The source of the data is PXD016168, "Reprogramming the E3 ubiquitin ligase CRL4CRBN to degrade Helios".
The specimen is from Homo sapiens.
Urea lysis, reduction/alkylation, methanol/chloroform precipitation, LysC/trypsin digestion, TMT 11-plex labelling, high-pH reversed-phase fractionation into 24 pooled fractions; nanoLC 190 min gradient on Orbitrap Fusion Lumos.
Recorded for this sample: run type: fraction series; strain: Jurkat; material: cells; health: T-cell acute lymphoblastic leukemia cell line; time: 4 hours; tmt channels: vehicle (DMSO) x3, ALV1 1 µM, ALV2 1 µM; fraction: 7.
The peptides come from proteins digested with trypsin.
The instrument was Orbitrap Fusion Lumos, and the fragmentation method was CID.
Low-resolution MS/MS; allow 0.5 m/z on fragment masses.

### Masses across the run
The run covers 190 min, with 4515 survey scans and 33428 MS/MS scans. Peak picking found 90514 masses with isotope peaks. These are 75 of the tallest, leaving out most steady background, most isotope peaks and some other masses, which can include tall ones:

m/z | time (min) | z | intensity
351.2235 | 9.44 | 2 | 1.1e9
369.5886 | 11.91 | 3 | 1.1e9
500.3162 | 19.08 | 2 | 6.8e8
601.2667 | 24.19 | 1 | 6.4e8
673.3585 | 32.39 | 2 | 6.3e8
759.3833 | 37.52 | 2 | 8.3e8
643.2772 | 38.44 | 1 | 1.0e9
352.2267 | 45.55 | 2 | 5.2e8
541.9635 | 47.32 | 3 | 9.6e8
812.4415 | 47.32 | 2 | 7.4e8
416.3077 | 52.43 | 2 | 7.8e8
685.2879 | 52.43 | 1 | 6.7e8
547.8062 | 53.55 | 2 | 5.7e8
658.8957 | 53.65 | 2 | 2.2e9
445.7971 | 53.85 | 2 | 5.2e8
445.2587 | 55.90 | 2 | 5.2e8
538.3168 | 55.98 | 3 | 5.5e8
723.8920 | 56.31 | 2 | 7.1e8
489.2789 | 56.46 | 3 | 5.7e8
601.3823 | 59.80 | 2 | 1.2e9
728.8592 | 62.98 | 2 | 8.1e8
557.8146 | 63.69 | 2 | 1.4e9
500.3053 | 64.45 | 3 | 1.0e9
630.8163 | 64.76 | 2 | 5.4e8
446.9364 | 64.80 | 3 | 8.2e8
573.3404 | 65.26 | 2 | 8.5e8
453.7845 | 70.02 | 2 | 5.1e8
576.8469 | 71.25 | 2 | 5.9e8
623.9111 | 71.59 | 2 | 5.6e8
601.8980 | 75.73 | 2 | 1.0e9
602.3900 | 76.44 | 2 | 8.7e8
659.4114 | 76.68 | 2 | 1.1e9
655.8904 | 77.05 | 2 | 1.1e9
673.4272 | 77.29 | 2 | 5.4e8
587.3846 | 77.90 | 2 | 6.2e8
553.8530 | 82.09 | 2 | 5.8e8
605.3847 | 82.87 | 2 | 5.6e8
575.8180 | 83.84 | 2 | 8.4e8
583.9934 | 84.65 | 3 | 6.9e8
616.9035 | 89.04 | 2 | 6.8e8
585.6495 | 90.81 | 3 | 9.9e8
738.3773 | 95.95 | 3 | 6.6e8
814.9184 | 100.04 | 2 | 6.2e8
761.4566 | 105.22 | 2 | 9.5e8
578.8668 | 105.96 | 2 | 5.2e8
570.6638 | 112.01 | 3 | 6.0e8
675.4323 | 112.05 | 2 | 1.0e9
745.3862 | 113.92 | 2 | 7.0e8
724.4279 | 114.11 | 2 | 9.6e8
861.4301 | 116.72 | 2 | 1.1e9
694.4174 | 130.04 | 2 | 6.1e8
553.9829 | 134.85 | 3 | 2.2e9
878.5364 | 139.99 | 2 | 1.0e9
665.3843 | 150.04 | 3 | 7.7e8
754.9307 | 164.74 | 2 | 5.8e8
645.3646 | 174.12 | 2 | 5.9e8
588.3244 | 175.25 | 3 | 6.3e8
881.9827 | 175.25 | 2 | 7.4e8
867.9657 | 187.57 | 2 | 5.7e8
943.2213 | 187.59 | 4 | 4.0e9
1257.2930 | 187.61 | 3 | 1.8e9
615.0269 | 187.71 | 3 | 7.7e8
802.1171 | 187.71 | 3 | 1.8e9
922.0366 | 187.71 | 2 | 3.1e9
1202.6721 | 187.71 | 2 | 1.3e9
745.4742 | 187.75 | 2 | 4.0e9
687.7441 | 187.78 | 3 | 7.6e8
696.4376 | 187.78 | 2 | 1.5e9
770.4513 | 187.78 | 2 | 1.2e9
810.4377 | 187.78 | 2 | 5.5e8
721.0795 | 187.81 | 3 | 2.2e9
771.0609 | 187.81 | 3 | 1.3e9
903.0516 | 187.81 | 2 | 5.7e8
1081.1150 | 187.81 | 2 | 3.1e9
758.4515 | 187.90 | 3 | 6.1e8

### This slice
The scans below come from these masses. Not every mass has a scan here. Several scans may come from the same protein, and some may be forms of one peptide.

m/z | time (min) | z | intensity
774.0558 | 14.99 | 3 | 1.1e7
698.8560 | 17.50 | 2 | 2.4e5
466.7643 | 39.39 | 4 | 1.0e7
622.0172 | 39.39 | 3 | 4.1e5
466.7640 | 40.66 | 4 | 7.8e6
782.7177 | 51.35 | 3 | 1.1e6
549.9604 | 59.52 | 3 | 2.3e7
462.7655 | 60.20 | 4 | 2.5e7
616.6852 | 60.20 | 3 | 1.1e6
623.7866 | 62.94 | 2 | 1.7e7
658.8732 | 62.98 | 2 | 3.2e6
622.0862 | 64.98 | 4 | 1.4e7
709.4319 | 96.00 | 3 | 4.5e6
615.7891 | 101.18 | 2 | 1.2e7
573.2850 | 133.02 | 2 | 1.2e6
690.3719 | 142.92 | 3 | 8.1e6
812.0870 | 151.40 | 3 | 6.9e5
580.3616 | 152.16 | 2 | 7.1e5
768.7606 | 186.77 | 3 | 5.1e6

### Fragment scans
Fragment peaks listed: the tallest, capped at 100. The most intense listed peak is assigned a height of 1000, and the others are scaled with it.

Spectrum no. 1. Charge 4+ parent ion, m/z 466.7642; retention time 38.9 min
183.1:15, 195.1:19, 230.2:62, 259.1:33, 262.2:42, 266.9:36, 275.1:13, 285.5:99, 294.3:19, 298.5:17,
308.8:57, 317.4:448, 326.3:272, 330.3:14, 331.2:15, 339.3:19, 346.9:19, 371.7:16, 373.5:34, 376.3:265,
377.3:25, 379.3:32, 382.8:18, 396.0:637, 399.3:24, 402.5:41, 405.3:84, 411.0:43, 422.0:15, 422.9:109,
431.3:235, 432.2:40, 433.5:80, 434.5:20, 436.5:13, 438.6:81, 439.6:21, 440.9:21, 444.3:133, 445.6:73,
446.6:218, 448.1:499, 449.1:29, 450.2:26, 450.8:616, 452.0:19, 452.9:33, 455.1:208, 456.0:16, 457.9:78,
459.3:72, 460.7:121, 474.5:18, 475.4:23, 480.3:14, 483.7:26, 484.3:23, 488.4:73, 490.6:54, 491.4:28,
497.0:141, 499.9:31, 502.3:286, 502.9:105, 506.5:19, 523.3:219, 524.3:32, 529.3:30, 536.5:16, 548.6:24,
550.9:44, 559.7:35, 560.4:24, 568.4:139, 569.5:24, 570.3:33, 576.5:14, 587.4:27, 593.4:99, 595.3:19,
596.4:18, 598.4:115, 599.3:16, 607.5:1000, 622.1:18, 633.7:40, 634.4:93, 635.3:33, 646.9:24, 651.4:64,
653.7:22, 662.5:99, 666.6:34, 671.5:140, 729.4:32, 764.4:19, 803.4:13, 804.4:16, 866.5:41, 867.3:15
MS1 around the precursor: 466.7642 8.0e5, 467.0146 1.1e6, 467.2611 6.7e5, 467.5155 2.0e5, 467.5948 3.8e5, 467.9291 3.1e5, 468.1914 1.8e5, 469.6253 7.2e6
Fragment ions: 326.3 is y3++, 376.3 is y1, 377.3 is y1 isotope, 405.3 is b9+++, 431.3 is y5++, 444.3 is b2, 448.1 is b10+++, 499.9 is y6++, 502.3 is b7++, 523.3 is y2, 524.3 is y2 isotope, 550.9 is b8++, 568.4 is y7++, 598.4 is b4, 599.3 is b4 isotope, 607.5 is b9++, 651.4 is y3, 662.5 is y9++ or b10-H2O++, 671.5 is b10++, 729.4 is b5, 866.5 is b6, 867.3 is b6 isotope
Proposed peptide: [TMT6plex]-TLPGMHHPIQM[Oxidation]K[TMT6plex]
Certainty: almost certain, 99%
Source protein: CUGBP Elav-like family member 2 (CELF2, O95319)

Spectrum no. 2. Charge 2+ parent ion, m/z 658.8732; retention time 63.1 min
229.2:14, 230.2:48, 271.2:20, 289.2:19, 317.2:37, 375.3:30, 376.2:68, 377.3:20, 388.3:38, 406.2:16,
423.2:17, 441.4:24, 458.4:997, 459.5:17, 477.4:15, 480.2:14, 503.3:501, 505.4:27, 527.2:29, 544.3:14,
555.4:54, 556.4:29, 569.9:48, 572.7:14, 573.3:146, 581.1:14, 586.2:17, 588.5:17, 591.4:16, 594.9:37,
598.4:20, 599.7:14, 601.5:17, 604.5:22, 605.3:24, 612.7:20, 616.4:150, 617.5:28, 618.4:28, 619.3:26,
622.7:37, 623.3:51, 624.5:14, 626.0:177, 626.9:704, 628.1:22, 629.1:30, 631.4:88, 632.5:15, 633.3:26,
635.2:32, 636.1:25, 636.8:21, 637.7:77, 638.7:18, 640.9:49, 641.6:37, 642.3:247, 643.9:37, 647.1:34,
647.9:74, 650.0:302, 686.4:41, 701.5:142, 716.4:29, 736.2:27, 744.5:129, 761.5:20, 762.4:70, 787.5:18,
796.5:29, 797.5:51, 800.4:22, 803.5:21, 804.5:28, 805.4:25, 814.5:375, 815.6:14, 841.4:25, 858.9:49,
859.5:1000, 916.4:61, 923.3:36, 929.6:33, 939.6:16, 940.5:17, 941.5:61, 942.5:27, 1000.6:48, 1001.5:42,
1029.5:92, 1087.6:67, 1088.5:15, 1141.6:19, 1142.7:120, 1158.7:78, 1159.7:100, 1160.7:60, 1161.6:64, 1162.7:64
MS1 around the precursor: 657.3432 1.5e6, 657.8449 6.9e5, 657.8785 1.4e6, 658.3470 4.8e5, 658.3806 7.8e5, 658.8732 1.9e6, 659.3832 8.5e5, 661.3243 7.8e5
Fragment ions: 317.2 is b1, 388.3 is b2, 441.4 is y4-NH3, 458.4 is y4, 459.5 is y4 isotope, 503.3 is b3, 555.4 is y5-H2O, 573.3 is y5, 631.4 is b4, 632.5 is b4 isotope, 650.0 is precursor-H2O++, 686.4 is y6, 716.4 is a5, 744.5 is b5, 796.5 is y7-H2O, 797.5 is y7-NH3, 814.5 is y7, 815.6 is y7 isotope, 841.4 is b6-H2O, 859.5 is b6, 916.4 is b7, 929.6 is y8, 1000.6 is y9, 1029.5 is b8, 1142.7 is b9
Proposed peptide: [TMT6plex]-SADQLN[Deamidated]GLLR
Certainty: almost certain, 99%
Source protein: RANBP2-like and GRIP domain-containing protein 1 (RGPD1, P0DJD0) (or a close relative)

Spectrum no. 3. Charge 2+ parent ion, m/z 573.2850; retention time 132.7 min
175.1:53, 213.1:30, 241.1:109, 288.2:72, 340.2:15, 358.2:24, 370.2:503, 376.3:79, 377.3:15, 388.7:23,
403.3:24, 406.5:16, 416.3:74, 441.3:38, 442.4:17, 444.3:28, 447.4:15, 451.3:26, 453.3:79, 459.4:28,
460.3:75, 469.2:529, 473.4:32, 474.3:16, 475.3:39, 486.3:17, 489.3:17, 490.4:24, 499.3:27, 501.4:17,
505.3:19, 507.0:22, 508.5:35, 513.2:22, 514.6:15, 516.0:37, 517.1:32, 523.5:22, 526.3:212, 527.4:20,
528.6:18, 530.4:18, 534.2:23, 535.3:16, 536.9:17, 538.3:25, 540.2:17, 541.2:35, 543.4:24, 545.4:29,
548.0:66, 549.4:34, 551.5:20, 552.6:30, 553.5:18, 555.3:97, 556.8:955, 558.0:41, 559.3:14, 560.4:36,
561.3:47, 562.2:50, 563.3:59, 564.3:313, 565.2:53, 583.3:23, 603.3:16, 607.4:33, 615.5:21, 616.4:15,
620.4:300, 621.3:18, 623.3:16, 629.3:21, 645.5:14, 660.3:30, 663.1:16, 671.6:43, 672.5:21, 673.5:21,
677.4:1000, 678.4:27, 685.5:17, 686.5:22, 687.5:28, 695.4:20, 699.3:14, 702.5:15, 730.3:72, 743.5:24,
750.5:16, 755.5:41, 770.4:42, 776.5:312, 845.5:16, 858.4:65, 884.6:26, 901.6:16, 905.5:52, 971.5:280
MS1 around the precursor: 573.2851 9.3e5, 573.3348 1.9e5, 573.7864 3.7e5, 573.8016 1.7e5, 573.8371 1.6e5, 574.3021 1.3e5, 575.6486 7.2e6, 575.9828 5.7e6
Fragment ions: -
Proposed peptide: not identified

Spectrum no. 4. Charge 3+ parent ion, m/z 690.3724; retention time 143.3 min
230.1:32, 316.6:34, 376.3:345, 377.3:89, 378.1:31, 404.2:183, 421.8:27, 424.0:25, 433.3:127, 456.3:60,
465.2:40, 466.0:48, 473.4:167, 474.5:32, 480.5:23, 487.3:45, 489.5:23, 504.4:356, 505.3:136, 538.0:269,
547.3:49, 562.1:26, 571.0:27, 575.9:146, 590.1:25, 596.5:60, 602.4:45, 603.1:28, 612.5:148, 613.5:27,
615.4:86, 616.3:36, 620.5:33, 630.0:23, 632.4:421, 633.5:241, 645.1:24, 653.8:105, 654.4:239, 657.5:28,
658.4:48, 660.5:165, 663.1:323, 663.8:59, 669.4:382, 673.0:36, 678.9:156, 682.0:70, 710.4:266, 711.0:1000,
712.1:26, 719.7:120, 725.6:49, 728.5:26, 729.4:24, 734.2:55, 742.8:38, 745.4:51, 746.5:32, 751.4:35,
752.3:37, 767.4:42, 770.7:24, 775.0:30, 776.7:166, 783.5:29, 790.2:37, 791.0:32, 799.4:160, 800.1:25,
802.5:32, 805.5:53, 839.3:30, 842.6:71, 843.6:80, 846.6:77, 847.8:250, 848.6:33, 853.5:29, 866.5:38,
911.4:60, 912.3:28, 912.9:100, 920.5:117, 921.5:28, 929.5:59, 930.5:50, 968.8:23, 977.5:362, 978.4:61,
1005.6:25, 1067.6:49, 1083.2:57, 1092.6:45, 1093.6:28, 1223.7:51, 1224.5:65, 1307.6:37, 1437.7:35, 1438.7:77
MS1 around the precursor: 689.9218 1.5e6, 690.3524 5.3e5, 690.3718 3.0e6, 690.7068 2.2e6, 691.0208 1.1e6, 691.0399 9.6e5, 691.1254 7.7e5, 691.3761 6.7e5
Fragment ions: 376.3 is y1, 377.3 is y1 isotope, 504.4 is y2, 505.3 is y2 isotope, 538.0 is b8-H2O++, 571.0 is y7++, 612.5 is b9++, 615.4 is y3-NH3, 616.3 is y3-NH3 isotope, 632.4 is y3, 653.8 is b10-H2O++, 658.4 is b4, 663.1 is b10++, 710.4 is b11-H2O++, 719.7 is b11++, 745.4 is y4, 746.5 is y4 isotope, 846.6 is y5, 847.8 is b13++, 929.5 is b7, 977.5 is y6, 978.4 is y6 isotope, 1092.6 is b8, 1093.6 is b8 isotope, 1223.7 is b9, 1437.7 is b11
Proposed peptide: [TMT6plex]-DPTDALSYMTIQQK[TMT6plex]
Certainty: almost certain, 99%
Source protein: Spermatid perinuclear RNA-binding protein (STRBP, Q96SI9)

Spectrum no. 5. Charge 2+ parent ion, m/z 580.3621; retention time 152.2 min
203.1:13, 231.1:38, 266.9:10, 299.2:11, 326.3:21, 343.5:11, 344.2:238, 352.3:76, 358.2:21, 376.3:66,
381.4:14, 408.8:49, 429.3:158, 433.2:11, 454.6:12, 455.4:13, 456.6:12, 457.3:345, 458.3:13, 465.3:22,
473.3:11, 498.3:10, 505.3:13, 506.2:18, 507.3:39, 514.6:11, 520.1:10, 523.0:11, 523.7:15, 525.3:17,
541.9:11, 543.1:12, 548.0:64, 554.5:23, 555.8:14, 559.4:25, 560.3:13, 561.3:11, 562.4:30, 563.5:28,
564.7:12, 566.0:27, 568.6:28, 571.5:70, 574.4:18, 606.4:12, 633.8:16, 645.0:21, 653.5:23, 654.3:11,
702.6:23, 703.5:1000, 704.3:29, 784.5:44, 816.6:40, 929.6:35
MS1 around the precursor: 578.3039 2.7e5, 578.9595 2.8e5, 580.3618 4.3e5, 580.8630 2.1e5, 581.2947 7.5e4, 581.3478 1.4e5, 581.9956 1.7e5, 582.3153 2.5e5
Fragment ions: 231.1 is b2, 326.3 is b3-H2O, 344.2 is b3, 352.3 is y4++, 358.2 is y1-H2O, 376.3 is y1, 408.8 is y5++, 429.3 is a4, 457.3 is b4, 458.3 is b4 isotope, 465.3 is y6++, 507.3 is y2, 571.5 is precursor-H2O++, 653.5 is b6, 654.3 is b6 isotope, 703.5 is y4, 704.3 is y4 isotope, 784.5 is b7, 816.6 is y5, 929.6 is y6
Proposed peptide: MVLLPVMK[TMT6plex]
Certainty: almost certain, 99%
Source protein: Spermatid perinuclear RNA-binding protein (STRBP, Q96SI9)

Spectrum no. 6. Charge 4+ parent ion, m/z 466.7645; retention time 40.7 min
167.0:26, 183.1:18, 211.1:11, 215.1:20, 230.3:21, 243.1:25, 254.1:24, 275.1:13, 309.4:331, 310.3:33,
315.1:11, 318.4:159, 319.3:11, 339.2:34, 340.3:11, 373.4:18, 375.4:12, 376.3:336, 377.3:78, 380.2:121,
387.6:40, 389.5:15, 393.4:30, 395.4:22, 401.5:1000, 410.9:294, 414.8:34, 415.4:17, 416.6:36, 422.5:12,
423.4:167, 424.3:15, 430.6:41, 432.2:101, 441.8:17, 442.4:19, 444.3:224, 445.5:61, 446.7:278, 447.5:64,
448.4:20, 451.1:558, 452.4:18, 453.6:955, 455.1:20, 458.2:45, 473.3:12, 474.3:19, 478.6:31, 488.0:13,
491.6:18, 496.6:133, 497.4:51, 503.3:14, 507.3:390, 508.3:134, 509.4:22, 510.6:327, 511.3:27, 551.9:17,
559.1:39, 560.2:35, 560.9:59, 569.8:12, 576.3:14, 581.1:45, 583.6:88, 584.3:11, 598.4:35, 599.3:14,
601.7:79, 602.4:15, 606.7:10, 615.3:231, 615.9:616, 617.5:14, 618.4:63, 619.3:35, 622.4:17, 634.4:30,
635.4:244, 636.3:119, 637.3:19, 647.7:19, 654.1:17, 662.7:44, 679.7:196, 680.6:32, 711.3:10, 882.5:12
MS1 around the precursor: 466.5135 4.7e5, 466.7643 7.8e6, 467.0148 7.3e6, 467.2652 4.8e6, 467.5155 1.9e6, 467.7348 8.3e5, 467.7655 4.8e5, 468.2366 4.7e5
The same precursor as scan 1, but 2 min later. A modification may sit on another residue here, which would move the fragments between the two sites. Shared peaks include that scan's b2, b4 and y1.
Fragment ions: 318.4 is y3++, 376.3 is y1, 377.3 is y1 isotope, 410.9 is b9+++, 423.4 is y5++, 444.3 is b2, 453.6 is b10+++, 507.3 is y2, 508.3 is y2 isotope, 510.6 is b7++, 559.1 is b8++, 598.4 is b4, 599.3 is b4 isotope, 615.3 is b9++, 618.4 is y3-NH3, 635.4 is y3, 636.3 is y3 isotope, 679.7 is b10++
Proposed peptide: [TMT6plex]-TLPGM[Oxidation]HHPIQMK[TMT6plex]
Certainty: almost certain, 99%
Source protein: CUGBP Elav-like family member 2 (CELF2, O95319)

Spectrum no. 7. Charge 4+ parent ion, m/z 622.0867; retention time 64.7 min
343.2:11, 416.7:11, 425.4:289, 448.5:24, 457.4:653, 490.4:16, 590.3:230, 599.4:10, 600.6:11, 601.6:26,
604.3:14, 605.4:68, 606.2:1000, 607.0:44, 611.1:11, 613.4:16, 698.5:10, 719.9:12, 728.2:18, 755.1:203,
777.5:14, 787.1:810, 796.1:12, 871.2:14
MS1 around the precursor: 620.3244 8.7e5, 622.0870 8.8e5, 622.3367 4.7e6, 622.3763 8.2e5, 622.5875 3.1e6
Fragment ions: 425.4 is b2-NH3, 457.4 is y8++, 787.1 is b12++
Proposed peptide: [TMT6plex]-VLM[Oxidation]ATNRPDTLDPALM[Oxidation]RPGR
Certainty: highly likely, 90%
Source protein: 26S proteasome regulatory subunit 7 (PSMC2, P35998)

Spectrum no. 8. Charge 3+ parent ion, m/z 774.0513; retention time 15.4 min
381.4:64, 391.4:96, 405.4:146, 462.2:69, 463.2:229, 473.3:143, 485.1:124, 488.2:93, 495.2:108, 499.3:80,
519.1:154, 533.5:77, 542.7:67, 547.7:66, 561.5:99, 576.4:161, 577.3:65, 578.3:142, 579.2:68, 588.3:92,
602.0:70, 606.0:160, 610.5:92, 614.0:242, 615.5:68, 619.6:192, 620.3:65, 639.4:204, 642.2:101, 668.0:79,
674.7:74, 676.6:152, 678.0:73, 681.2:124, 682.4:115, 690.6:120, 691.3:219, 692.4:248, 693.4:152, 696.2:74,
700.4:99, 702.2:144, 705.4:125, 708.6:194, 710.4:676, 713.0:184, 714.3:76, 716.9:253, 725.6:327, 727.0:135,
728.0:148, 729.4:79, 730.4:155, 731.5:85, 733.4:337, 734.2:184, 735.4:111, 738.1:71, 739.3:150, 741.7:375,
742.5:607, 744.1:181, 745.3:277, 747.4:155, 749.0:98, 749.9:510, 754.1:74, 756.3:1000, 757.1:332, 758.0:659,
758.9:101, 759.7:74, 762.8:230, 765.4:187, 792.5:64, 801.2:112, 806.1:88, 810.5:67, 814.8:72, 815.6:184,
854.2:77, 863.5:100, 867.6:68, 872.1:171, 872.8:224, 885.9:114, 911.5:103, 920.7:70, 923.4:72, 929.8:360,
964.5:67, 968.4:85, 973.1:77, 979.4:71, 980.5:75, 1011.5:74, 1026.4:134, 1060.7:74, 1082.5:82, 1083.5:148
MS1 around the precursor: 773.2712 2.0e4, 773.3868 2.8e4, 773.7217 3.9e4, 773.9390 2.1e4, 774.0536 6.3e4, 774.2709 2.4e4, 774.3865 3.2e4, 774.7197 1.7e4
Fragment ions: 463.2 is y2, 576.4 is b10++ or y10-H2O++, 614.0 is y11++, 691.3 is y4, 705.4 is b14++, 756.3 is y15++, 810.5 is b5, 815.6 is b16++, 911.5 is y6, 923.4 is b6, 929.8 is b18++, 968.4 is y7, 980.5 is b7, 1082.5 is y9
Proposed peptide: [TMT6plex]-Q[Deamidated]HGEQLGGGGSGGGGYNNSK[TMT6plex]
Certainty: about even, 60%
Other candidates: [TMT6plex]-QHGEQ[Deamidated]LGGGGSGGGGYNNSK[TMT6plex], less likely, 35%
Too few site-determining ions to place the modification firmly.
Source protein: Pumilio homolog 1 (PUM1, Q14671)

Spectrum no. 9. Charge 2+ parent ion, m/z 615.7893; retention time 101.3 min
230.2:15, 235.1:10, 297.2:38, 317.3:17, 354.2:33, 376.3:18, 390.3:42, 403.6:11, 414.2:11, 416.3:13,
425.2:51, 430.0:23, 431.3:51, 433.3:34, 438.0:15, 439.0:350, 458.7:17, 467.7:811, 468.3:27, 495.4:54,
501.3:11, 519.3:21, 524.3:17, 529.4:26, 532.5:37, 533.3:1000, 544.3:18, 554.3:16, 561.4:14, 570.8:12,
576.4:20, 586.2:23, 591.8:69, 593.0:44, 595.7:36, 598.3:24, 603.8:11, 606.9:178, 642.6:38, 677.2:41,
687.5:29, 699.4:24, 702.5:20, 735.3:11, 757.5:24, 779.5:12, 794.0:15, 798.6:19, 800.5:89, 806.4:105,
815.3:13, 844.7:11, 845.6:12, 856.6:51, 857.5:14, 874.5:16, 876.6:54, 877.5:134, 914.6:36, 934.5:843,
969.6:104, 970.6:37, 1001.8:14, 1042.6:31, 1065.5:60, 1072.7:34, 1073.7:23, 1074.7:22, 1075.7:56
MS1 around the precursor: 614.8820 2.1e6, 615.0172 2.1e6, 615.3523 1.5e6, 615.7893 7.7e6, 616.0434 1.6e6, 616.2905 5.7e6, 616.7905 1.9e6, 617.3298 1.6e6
Fragment ions: 297.2 is y2, 354.2 is y3, 425.2 is y4, 606.9 is precursor-H2O++, 806.4 is b5, 877.5 is b6, 934.5 is b7, 1065.5 is b8
Proposed peptide: [TMT6plex]-SVC[Carbamidomethyl]TEAGMF
Certainty: almost certain, 99%
Source protein: 26S proteasome regulatory subunit 7 (PSMC2, P35998)

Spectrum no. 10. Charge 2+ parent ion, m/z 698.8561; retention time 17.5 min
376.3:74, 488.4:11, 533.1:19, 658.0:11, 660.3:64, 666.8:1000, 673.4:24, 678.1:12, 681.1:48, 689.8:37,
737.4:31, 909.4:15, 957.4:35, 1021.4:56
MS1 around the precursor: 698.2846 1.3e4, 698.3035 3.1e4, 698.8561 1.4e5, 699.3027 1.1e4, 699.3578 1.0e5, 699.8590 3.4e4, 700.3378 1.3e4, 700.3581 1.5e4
Fragment ions: 376.3 is y1, 660.3 is b4, 689.8 is precursor-H2O++, 737.4 is y4, 909.4 is y6
Proposed peptide: [TMT6plex]-EEGDVM[Oxidation]DK[TMT6plex]
Certainty: highly likely, 90%
Source protein: Pumilio homolog 1 (PUM1, Q14671)

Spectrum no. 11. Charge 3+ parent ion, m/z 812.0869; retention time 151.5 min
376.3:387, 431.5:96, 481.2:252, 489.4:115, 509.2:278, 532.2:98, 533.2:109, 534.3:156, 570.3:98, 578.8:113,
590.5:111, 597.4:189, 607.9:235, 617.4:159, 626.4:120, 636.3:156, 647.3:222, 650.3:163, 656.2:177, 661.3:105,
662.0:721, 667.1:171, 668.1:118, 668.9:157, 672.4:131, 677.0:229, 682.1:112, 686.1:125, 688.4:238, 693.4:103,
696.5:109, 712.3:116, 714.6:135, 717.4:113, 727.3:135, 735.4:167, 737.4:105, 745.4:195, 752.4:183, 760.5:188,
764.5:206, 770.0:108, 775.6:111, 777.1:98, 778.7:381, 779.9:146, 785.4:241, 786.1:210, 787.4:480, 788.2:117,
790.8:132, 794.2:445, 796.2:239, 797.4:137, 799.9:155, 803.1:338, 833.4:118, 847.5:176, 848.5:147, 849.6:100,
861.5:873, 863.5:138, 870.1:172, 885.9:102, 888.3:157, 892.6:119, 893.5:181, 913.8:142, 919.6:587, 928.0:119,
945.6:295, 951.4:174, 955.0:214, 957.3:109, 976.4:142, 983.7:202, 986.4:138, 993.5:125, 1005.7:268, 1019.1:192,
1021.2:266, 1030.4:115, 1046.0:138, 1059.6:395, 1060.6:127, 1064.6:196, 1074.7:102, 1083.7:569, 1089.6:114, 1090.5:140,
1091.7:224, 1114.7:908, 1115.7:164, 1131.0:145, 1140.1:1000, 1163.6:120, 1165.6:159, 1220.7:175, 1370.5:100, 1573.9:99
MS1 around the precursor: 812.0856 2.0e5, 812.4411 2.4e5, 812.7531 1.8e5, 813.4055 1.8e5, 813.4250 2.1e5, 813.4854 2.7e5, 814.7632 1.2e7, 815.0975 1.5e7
Fragment ions: 509.2 is y4-NH3, 597.4 is y5, 672.4 is b4, 686.1 is b11++, 688.4 is y12++, 696.5 is y6, 745.4 is y13++, 803.1 is y14++, 833.4 is y7, 870.1 is b14++, 919.6 is b15++, 945.6 is b7, 955.0 is b16++, 976.4 is y8-NH3, 993.5 is y8, 1019.1 is b17++, 1059.6 is b8, 1060.6 is b8 isotope, 1064.6 is y9, 1083.7 is b18++, 1140.1 is b19++, 1165.6 is y10
Proposed peptide: [TMT6plex]-VVMITGDNPLTAC[Carbamidomethyl]HVAQELH
Certainty: almost certain, 99%
Source protein: Endoplasmic reticulum transmembrane helix translocase (ATP13A1, Q9HD20)

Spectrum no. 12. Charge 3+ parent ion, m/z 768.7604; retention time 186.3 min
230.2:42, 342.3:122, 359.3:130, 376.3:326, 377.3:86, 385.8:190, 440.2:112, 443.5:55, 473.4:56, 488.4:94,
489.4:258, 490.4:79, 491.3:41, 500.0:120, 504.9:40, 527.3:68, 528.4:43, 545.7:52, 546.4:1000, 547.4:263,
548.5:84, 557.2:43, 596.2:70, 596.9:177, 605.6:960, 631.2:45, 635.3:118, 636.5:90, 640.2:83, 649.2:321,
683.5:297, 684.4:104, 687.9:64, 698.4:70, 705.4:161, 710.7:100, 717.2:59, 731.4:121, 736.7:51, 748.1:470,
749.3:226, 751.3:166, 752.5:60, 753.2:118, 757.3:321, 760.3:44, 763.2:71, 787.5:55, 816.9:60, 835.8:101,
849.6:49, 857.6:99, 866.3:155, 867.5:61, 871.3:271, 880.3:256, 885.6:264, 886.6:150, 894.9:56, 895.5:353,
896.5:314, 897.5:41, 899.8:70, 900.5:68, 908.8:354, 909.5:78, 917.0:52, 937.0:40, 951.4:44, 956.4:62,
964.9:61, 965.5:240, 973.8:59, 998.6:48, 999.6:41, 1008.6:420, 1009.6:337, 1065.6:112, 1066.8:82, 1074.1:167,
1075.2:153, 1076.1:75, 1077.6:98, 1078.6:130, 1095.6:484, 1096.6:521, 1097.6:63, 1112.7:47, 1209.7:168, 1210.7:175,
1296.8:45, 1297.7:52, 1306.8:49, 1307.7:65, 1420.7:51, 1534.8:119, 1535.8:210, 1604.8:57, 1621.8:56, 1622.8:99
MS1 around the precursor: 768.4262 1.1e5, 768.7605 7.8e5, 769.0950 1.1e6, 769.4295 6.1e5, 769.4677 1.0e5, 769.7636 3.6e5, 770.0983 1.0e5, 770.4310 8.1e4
Fragment ions: 342.3 is y4++, 359.3 is b1, 376.3 is y1, 377.3 is y1 isotope, 385.8 is y5++, 488.4 is b2, 489.4 is y2, 490.4 is y2 isotope, 500.0 is y7++, 546.4 is y3, 547.4 is y3 isotope, 605.6 is y9++, 635.3 is b3, 649.2 is y10++, 683.5 is y4, 684.4 is y4 isotope, 705.4 is y11++, 710.7 is b10++, 835.8 is y13++, 880.3 is b13++, 885.6 is y6, 886.6 is y6 isotope, 895.5 is b5, 908.8 is b14++ or y14++, 973.8 is y15++, 998.6 is y7, 1008.6 is b6, 1009.6 is b6 isotope, 1077.6 is b7-H2O, 1095.6 is b7, 1112.7 is y8, 1209.7 is y9, 1296.8 is y10, 1306.8 is b9, 1534.8 is b11, 1604.8 is b12-NH3, 1621.8 is b12
Proposed peptide: [TMT6plex]-EEFLFLSPNLDSHGLK[TMT6plex]
Certainty: almost certain, 99%
Source protein: Uncharacterized protein C3orf38 (C3orf38, Q5JPI3)

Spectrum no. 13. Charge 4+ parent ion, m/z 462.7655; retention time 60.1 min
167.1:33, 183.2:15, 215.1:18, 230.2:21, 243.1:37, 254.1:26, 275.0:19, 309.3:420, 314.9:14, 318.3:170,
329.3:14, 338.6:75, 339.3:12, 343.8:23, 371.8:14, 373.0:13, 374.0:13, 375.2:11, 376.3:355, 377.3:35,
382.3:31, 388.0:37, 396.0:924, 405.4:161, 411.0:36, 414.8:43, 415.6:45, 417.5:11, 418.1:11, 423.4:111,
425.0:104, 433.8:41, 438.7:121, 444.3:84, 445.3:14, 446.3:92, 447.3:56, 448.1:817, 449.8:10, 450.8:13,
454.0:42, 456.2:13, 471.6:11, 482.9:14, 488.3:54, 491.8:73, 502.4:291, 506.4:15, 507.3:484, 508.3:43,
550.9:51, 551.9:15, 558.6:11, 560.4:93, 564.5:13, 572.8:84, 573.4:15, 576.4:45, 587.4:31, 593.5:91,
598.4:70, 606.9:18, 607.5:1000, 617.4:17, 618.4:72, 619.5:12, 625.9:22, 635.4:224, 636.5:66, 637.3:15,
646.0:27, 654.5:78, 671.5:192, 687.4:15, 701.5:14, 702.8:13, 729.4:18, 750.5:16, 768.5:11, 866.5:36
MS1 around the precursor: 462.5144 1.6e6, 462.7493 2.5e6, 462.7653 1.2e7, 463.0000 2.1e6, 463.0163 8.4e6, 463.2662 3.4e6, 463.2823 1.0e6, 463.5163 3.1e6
Against scan 1, this peptide measures about 15.99 Da lighter. Shared peaks include scan 1's b6, b7++, b8++, b9++, b9+++, b10++, b10+++ and y1. Shifted by that mass, divided by the ion's charge: scan 1's y2 to 507.3, y3 to 635.4, y3++ to 318.3, y5++ to 423.4, y7++ to 560.4.
Fragment ions: 254.1 is y2++, 318.3 is y3++, 376.3 is y1, 377.3 is y1 isotope, 405.4 is b9+++, 423.4 is y5++, 425.0 is b6-H2O++, 433.8 is b6++, 444.3 is b2, 445.3 is b2 isotope, 448.1 is b10+++, 502.4 is b7++, 507.3 is y2, 508.3 is y2 isotope, 550.9 is b8++, 560.4 is y7++, 598.4 is b4, 607.5 is b9++, 618.4 is y3-NH3, 619.5 is y3-NH3 isotope, 625.9 is y8++, 635.4 is y3, 636.5 is y3 isotope, 654.5 is y9++, 671.5 is b10++, 866.5 is b6
Proposed peptide: [TMT6plex]-TLPGMHHPIQMK[TMT6plex]
Certainty: almost certain, 99%
Source protein: CUGBP Elav-like family member 2 (CELF2, O95319)

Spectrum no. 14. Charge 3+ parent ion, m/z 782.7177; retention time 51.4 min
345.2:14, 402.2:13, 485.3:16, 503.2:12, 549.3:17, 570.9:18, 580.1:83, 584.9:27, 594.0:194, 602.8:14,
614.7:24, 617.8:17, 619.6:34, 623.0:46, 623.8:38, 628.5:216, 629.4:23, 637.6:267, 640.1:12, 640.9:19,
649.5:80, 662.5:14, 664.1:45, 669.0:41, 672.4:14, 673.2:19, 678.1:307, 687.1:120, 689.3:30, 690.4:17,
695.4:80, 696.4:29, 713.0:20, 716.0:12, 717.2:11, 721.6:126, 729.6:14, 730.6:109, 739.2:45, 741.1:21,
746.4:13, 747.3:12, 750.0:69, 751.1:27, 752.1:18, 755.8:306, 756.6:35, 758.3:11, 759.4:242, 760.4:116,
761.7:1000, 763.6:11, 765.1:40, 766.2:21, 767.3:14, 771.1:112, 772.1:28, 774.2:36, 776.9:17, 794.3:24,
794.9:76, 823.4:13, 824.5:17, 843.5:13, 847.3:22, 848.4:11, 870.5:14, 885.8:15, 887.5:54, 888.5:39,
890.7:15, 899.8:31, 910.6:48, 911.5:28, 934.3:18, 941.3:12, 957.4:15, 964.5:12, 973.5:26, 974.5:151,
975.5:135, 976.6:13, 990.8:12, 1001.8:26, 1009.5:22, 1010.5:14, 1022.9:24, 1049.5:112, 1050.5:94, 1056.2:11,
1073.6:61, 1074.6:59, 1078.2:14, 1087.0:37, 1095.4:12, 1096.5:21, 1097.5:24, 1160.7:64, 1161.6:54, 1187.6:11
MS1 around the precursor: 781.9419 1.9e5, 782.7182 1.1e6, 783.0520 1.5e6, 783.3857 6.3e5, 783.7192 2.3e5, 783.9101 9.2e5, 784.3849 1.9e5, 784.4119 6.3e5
Fragment ions: 594.0 is b9++, 628.5 is b10-H2O++, 637.6 is b10++, 649.5 is y11++, 678.1 is b11-H2O++, 687.1 is b11++, 689.3 is b4, 690.4 is b4 isotope, 721.6 is b12-H2O++, 730.6 is b12++, 759.4 is y6, 760.4 is y6 isotope, 847.3 is b6, 848.4 is b6 isotope, 887.5 is y7, 888.5 is y7 isotope, 974.5 is y8, 1049.5 is b8, 1050.5 is b8 isotope, 1073.6 is y9, 1160.7 is y10, 1161.6 is y10 isotope
Proposed peptide: [TMT6plex]-DSAWGTSDHSVSQPIM[Oxidation]VQR
Certainty: almost certain, 99%
Source protein: Pumilio homolog 1 (PUM1, Q14671)

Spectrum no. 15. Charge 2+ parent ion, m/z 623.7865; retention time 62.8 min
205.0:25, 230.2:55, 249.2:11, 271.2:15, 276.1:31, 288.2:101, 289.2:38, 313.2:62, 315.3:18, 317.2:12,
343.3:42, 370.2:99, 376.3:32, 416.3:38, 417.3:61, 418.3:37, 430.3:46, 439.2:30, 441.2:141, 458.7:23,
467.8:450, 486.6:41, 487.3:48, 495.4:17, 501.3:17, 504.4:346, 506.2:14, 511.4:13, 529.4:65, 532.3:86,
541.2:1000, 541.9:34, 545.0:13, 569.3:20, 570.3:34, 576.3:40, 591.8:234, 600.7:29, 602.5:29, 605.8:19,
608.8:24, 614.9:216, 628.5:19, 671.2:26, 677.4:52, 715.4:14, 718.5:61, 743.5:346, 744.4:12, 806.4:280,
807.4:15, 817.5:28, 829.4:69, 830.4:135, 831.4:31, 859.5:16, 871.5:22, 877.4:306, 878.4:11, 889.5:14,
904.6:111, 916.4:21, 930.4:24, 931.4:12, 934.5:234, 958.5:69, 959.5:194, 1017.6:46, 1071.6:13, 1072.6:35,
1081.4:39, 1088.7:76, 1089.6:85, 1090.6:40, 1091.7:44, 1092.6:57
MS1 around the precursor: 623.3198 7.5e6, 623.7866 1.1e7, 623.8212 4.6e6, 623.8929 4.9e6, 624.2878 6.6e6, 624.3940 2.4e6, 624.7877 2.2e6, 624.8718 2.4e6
Compared with scan 9, the neutral mass is about 15.99 Da heavier. Recurring here: that scan's b5, b6 and b7. Moved by the same mass: that scan's b8 to 1081.4, y2 to 313.2, y3 to 370.2, y4 to 441.2.
Fragment ions: 313.2 is y2, 370.2 is y3, 416.3 is b2, 441.2 is y4, 570.3 is y5, 576.3 is b3, 614.9 is precursor-H2O++, 671.2 is y6, 677.4 is b4, 806.4 is b5, 807.4 is b5 isotope, 877.4 is b6, 878.4 is b6 isotope, 916.4 is b7-H2O, 930.4 is y8, 931.4 is y8 isotope, 934.5 is b7, 1081.4 is b8
Proposed peptide: [TMT6plex]-SVC[Carbamidomethyl]TEAGM[Oxidation]F
Certainty: almost certain, 99%
Source protein: 26S proteasome regulatory subunit 7 (PSMC2, P35998)

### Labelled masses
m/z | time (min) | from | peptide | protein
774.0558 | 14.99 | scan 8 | [TMT6plex]-Q[Deamidated]HGEQLGGGGSGGGGYNNSK[TMT6plex] (site uncertain) | PUM1
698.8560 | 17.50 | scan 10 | [TMT6plex]-EEGDVM[Oxidation]DK[TMT6plex] | PUM1
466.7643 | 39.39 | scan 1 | [TMT6plex]-TLPGMHHPIQM[Oxidation]K[TMT6plex] | CELF2
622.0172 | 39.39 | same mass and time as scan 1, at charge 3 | [TMT6plex]-TLPGMHHPIQM[Oxidation]K[TMT6plex] | CELF2
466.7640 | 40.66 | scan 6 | [TMT6plex]-TLPGM[Oxidation]HHPIQMK[TMT6plex] | CELF2
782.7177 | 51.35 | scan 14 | [TMT6plex]-DSAWGTSDHSVSQPIM[Oxidation]VQR | PUM1
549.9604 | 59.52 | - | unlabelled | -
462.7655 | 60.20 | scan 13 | [TMT6plex]-TLPGMHHPIQMK[TMT6plex] | CELF2
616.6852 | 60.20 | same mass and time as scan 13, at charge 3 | [TMT6plex]-TLPGMHHPIQMK[TMT6plex] | CELF2
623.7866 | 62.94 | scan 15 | [TMT6plex]-SVC[Carbamidomethyl]TEAGM[Oxidation]F | PSMC2
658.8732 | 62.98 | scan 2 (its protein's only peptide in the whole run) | [TMT6plex]-SADQLN[Deamidated]GLLR | RGPD1 (or a close relative) (rests on one peptide)
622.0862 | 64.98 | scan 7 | [TMT6plex]-VLM[Oxidation]ATNRPDTLDPALM[Oxidation]RPGR | PSMC2
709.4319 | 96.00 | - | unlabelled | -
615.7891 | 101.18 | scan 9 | [TMT6plex]-SVC[Carbamidomethyl]TEAGMF | PSMC2
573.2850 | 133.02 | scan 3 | unlabelled | -
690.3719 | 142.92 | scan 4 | [TMT6plex]-DPTDALSYMTIQQK[TMT6plex] | STRBP
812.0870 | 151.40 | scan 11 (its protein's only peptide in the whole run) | [TMT6plex]-VVMITGDNPLTAC[Carbamidomethyl]HVAQELH | ATP13A1 (rests on one peptide)
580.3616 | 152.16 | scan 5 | MVLLPVMK[TMT6plex] | STRBP
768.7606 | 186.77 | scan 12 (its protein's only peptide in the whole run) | [TMT6plex]-EEFLFLSPNLDSHGLK[TMT6plex] | C3orf38 (rests on one peptide)

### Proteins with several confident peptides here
- Scans 4 and 5: 2 peptides of Spermatid perinuclear RNA-binding protein (STRBP, Q96SI9). These scans cover residues 290-303 and 653-660 of its 672 residues.
- Scans 7, 9 and 15: 2 peptides of 26S proteasome regulatory subunit 7 (PSMC2, P35998). These scans cover residues 317-336 and 387-395 of its 433 residues.
- Scans 8, 10 and 14: 3 peptides of Pumilio homolog 1 (PUM1, Q14671). These scans cover residues 88-107, 174-192 and 271-278 of its 1186 residues.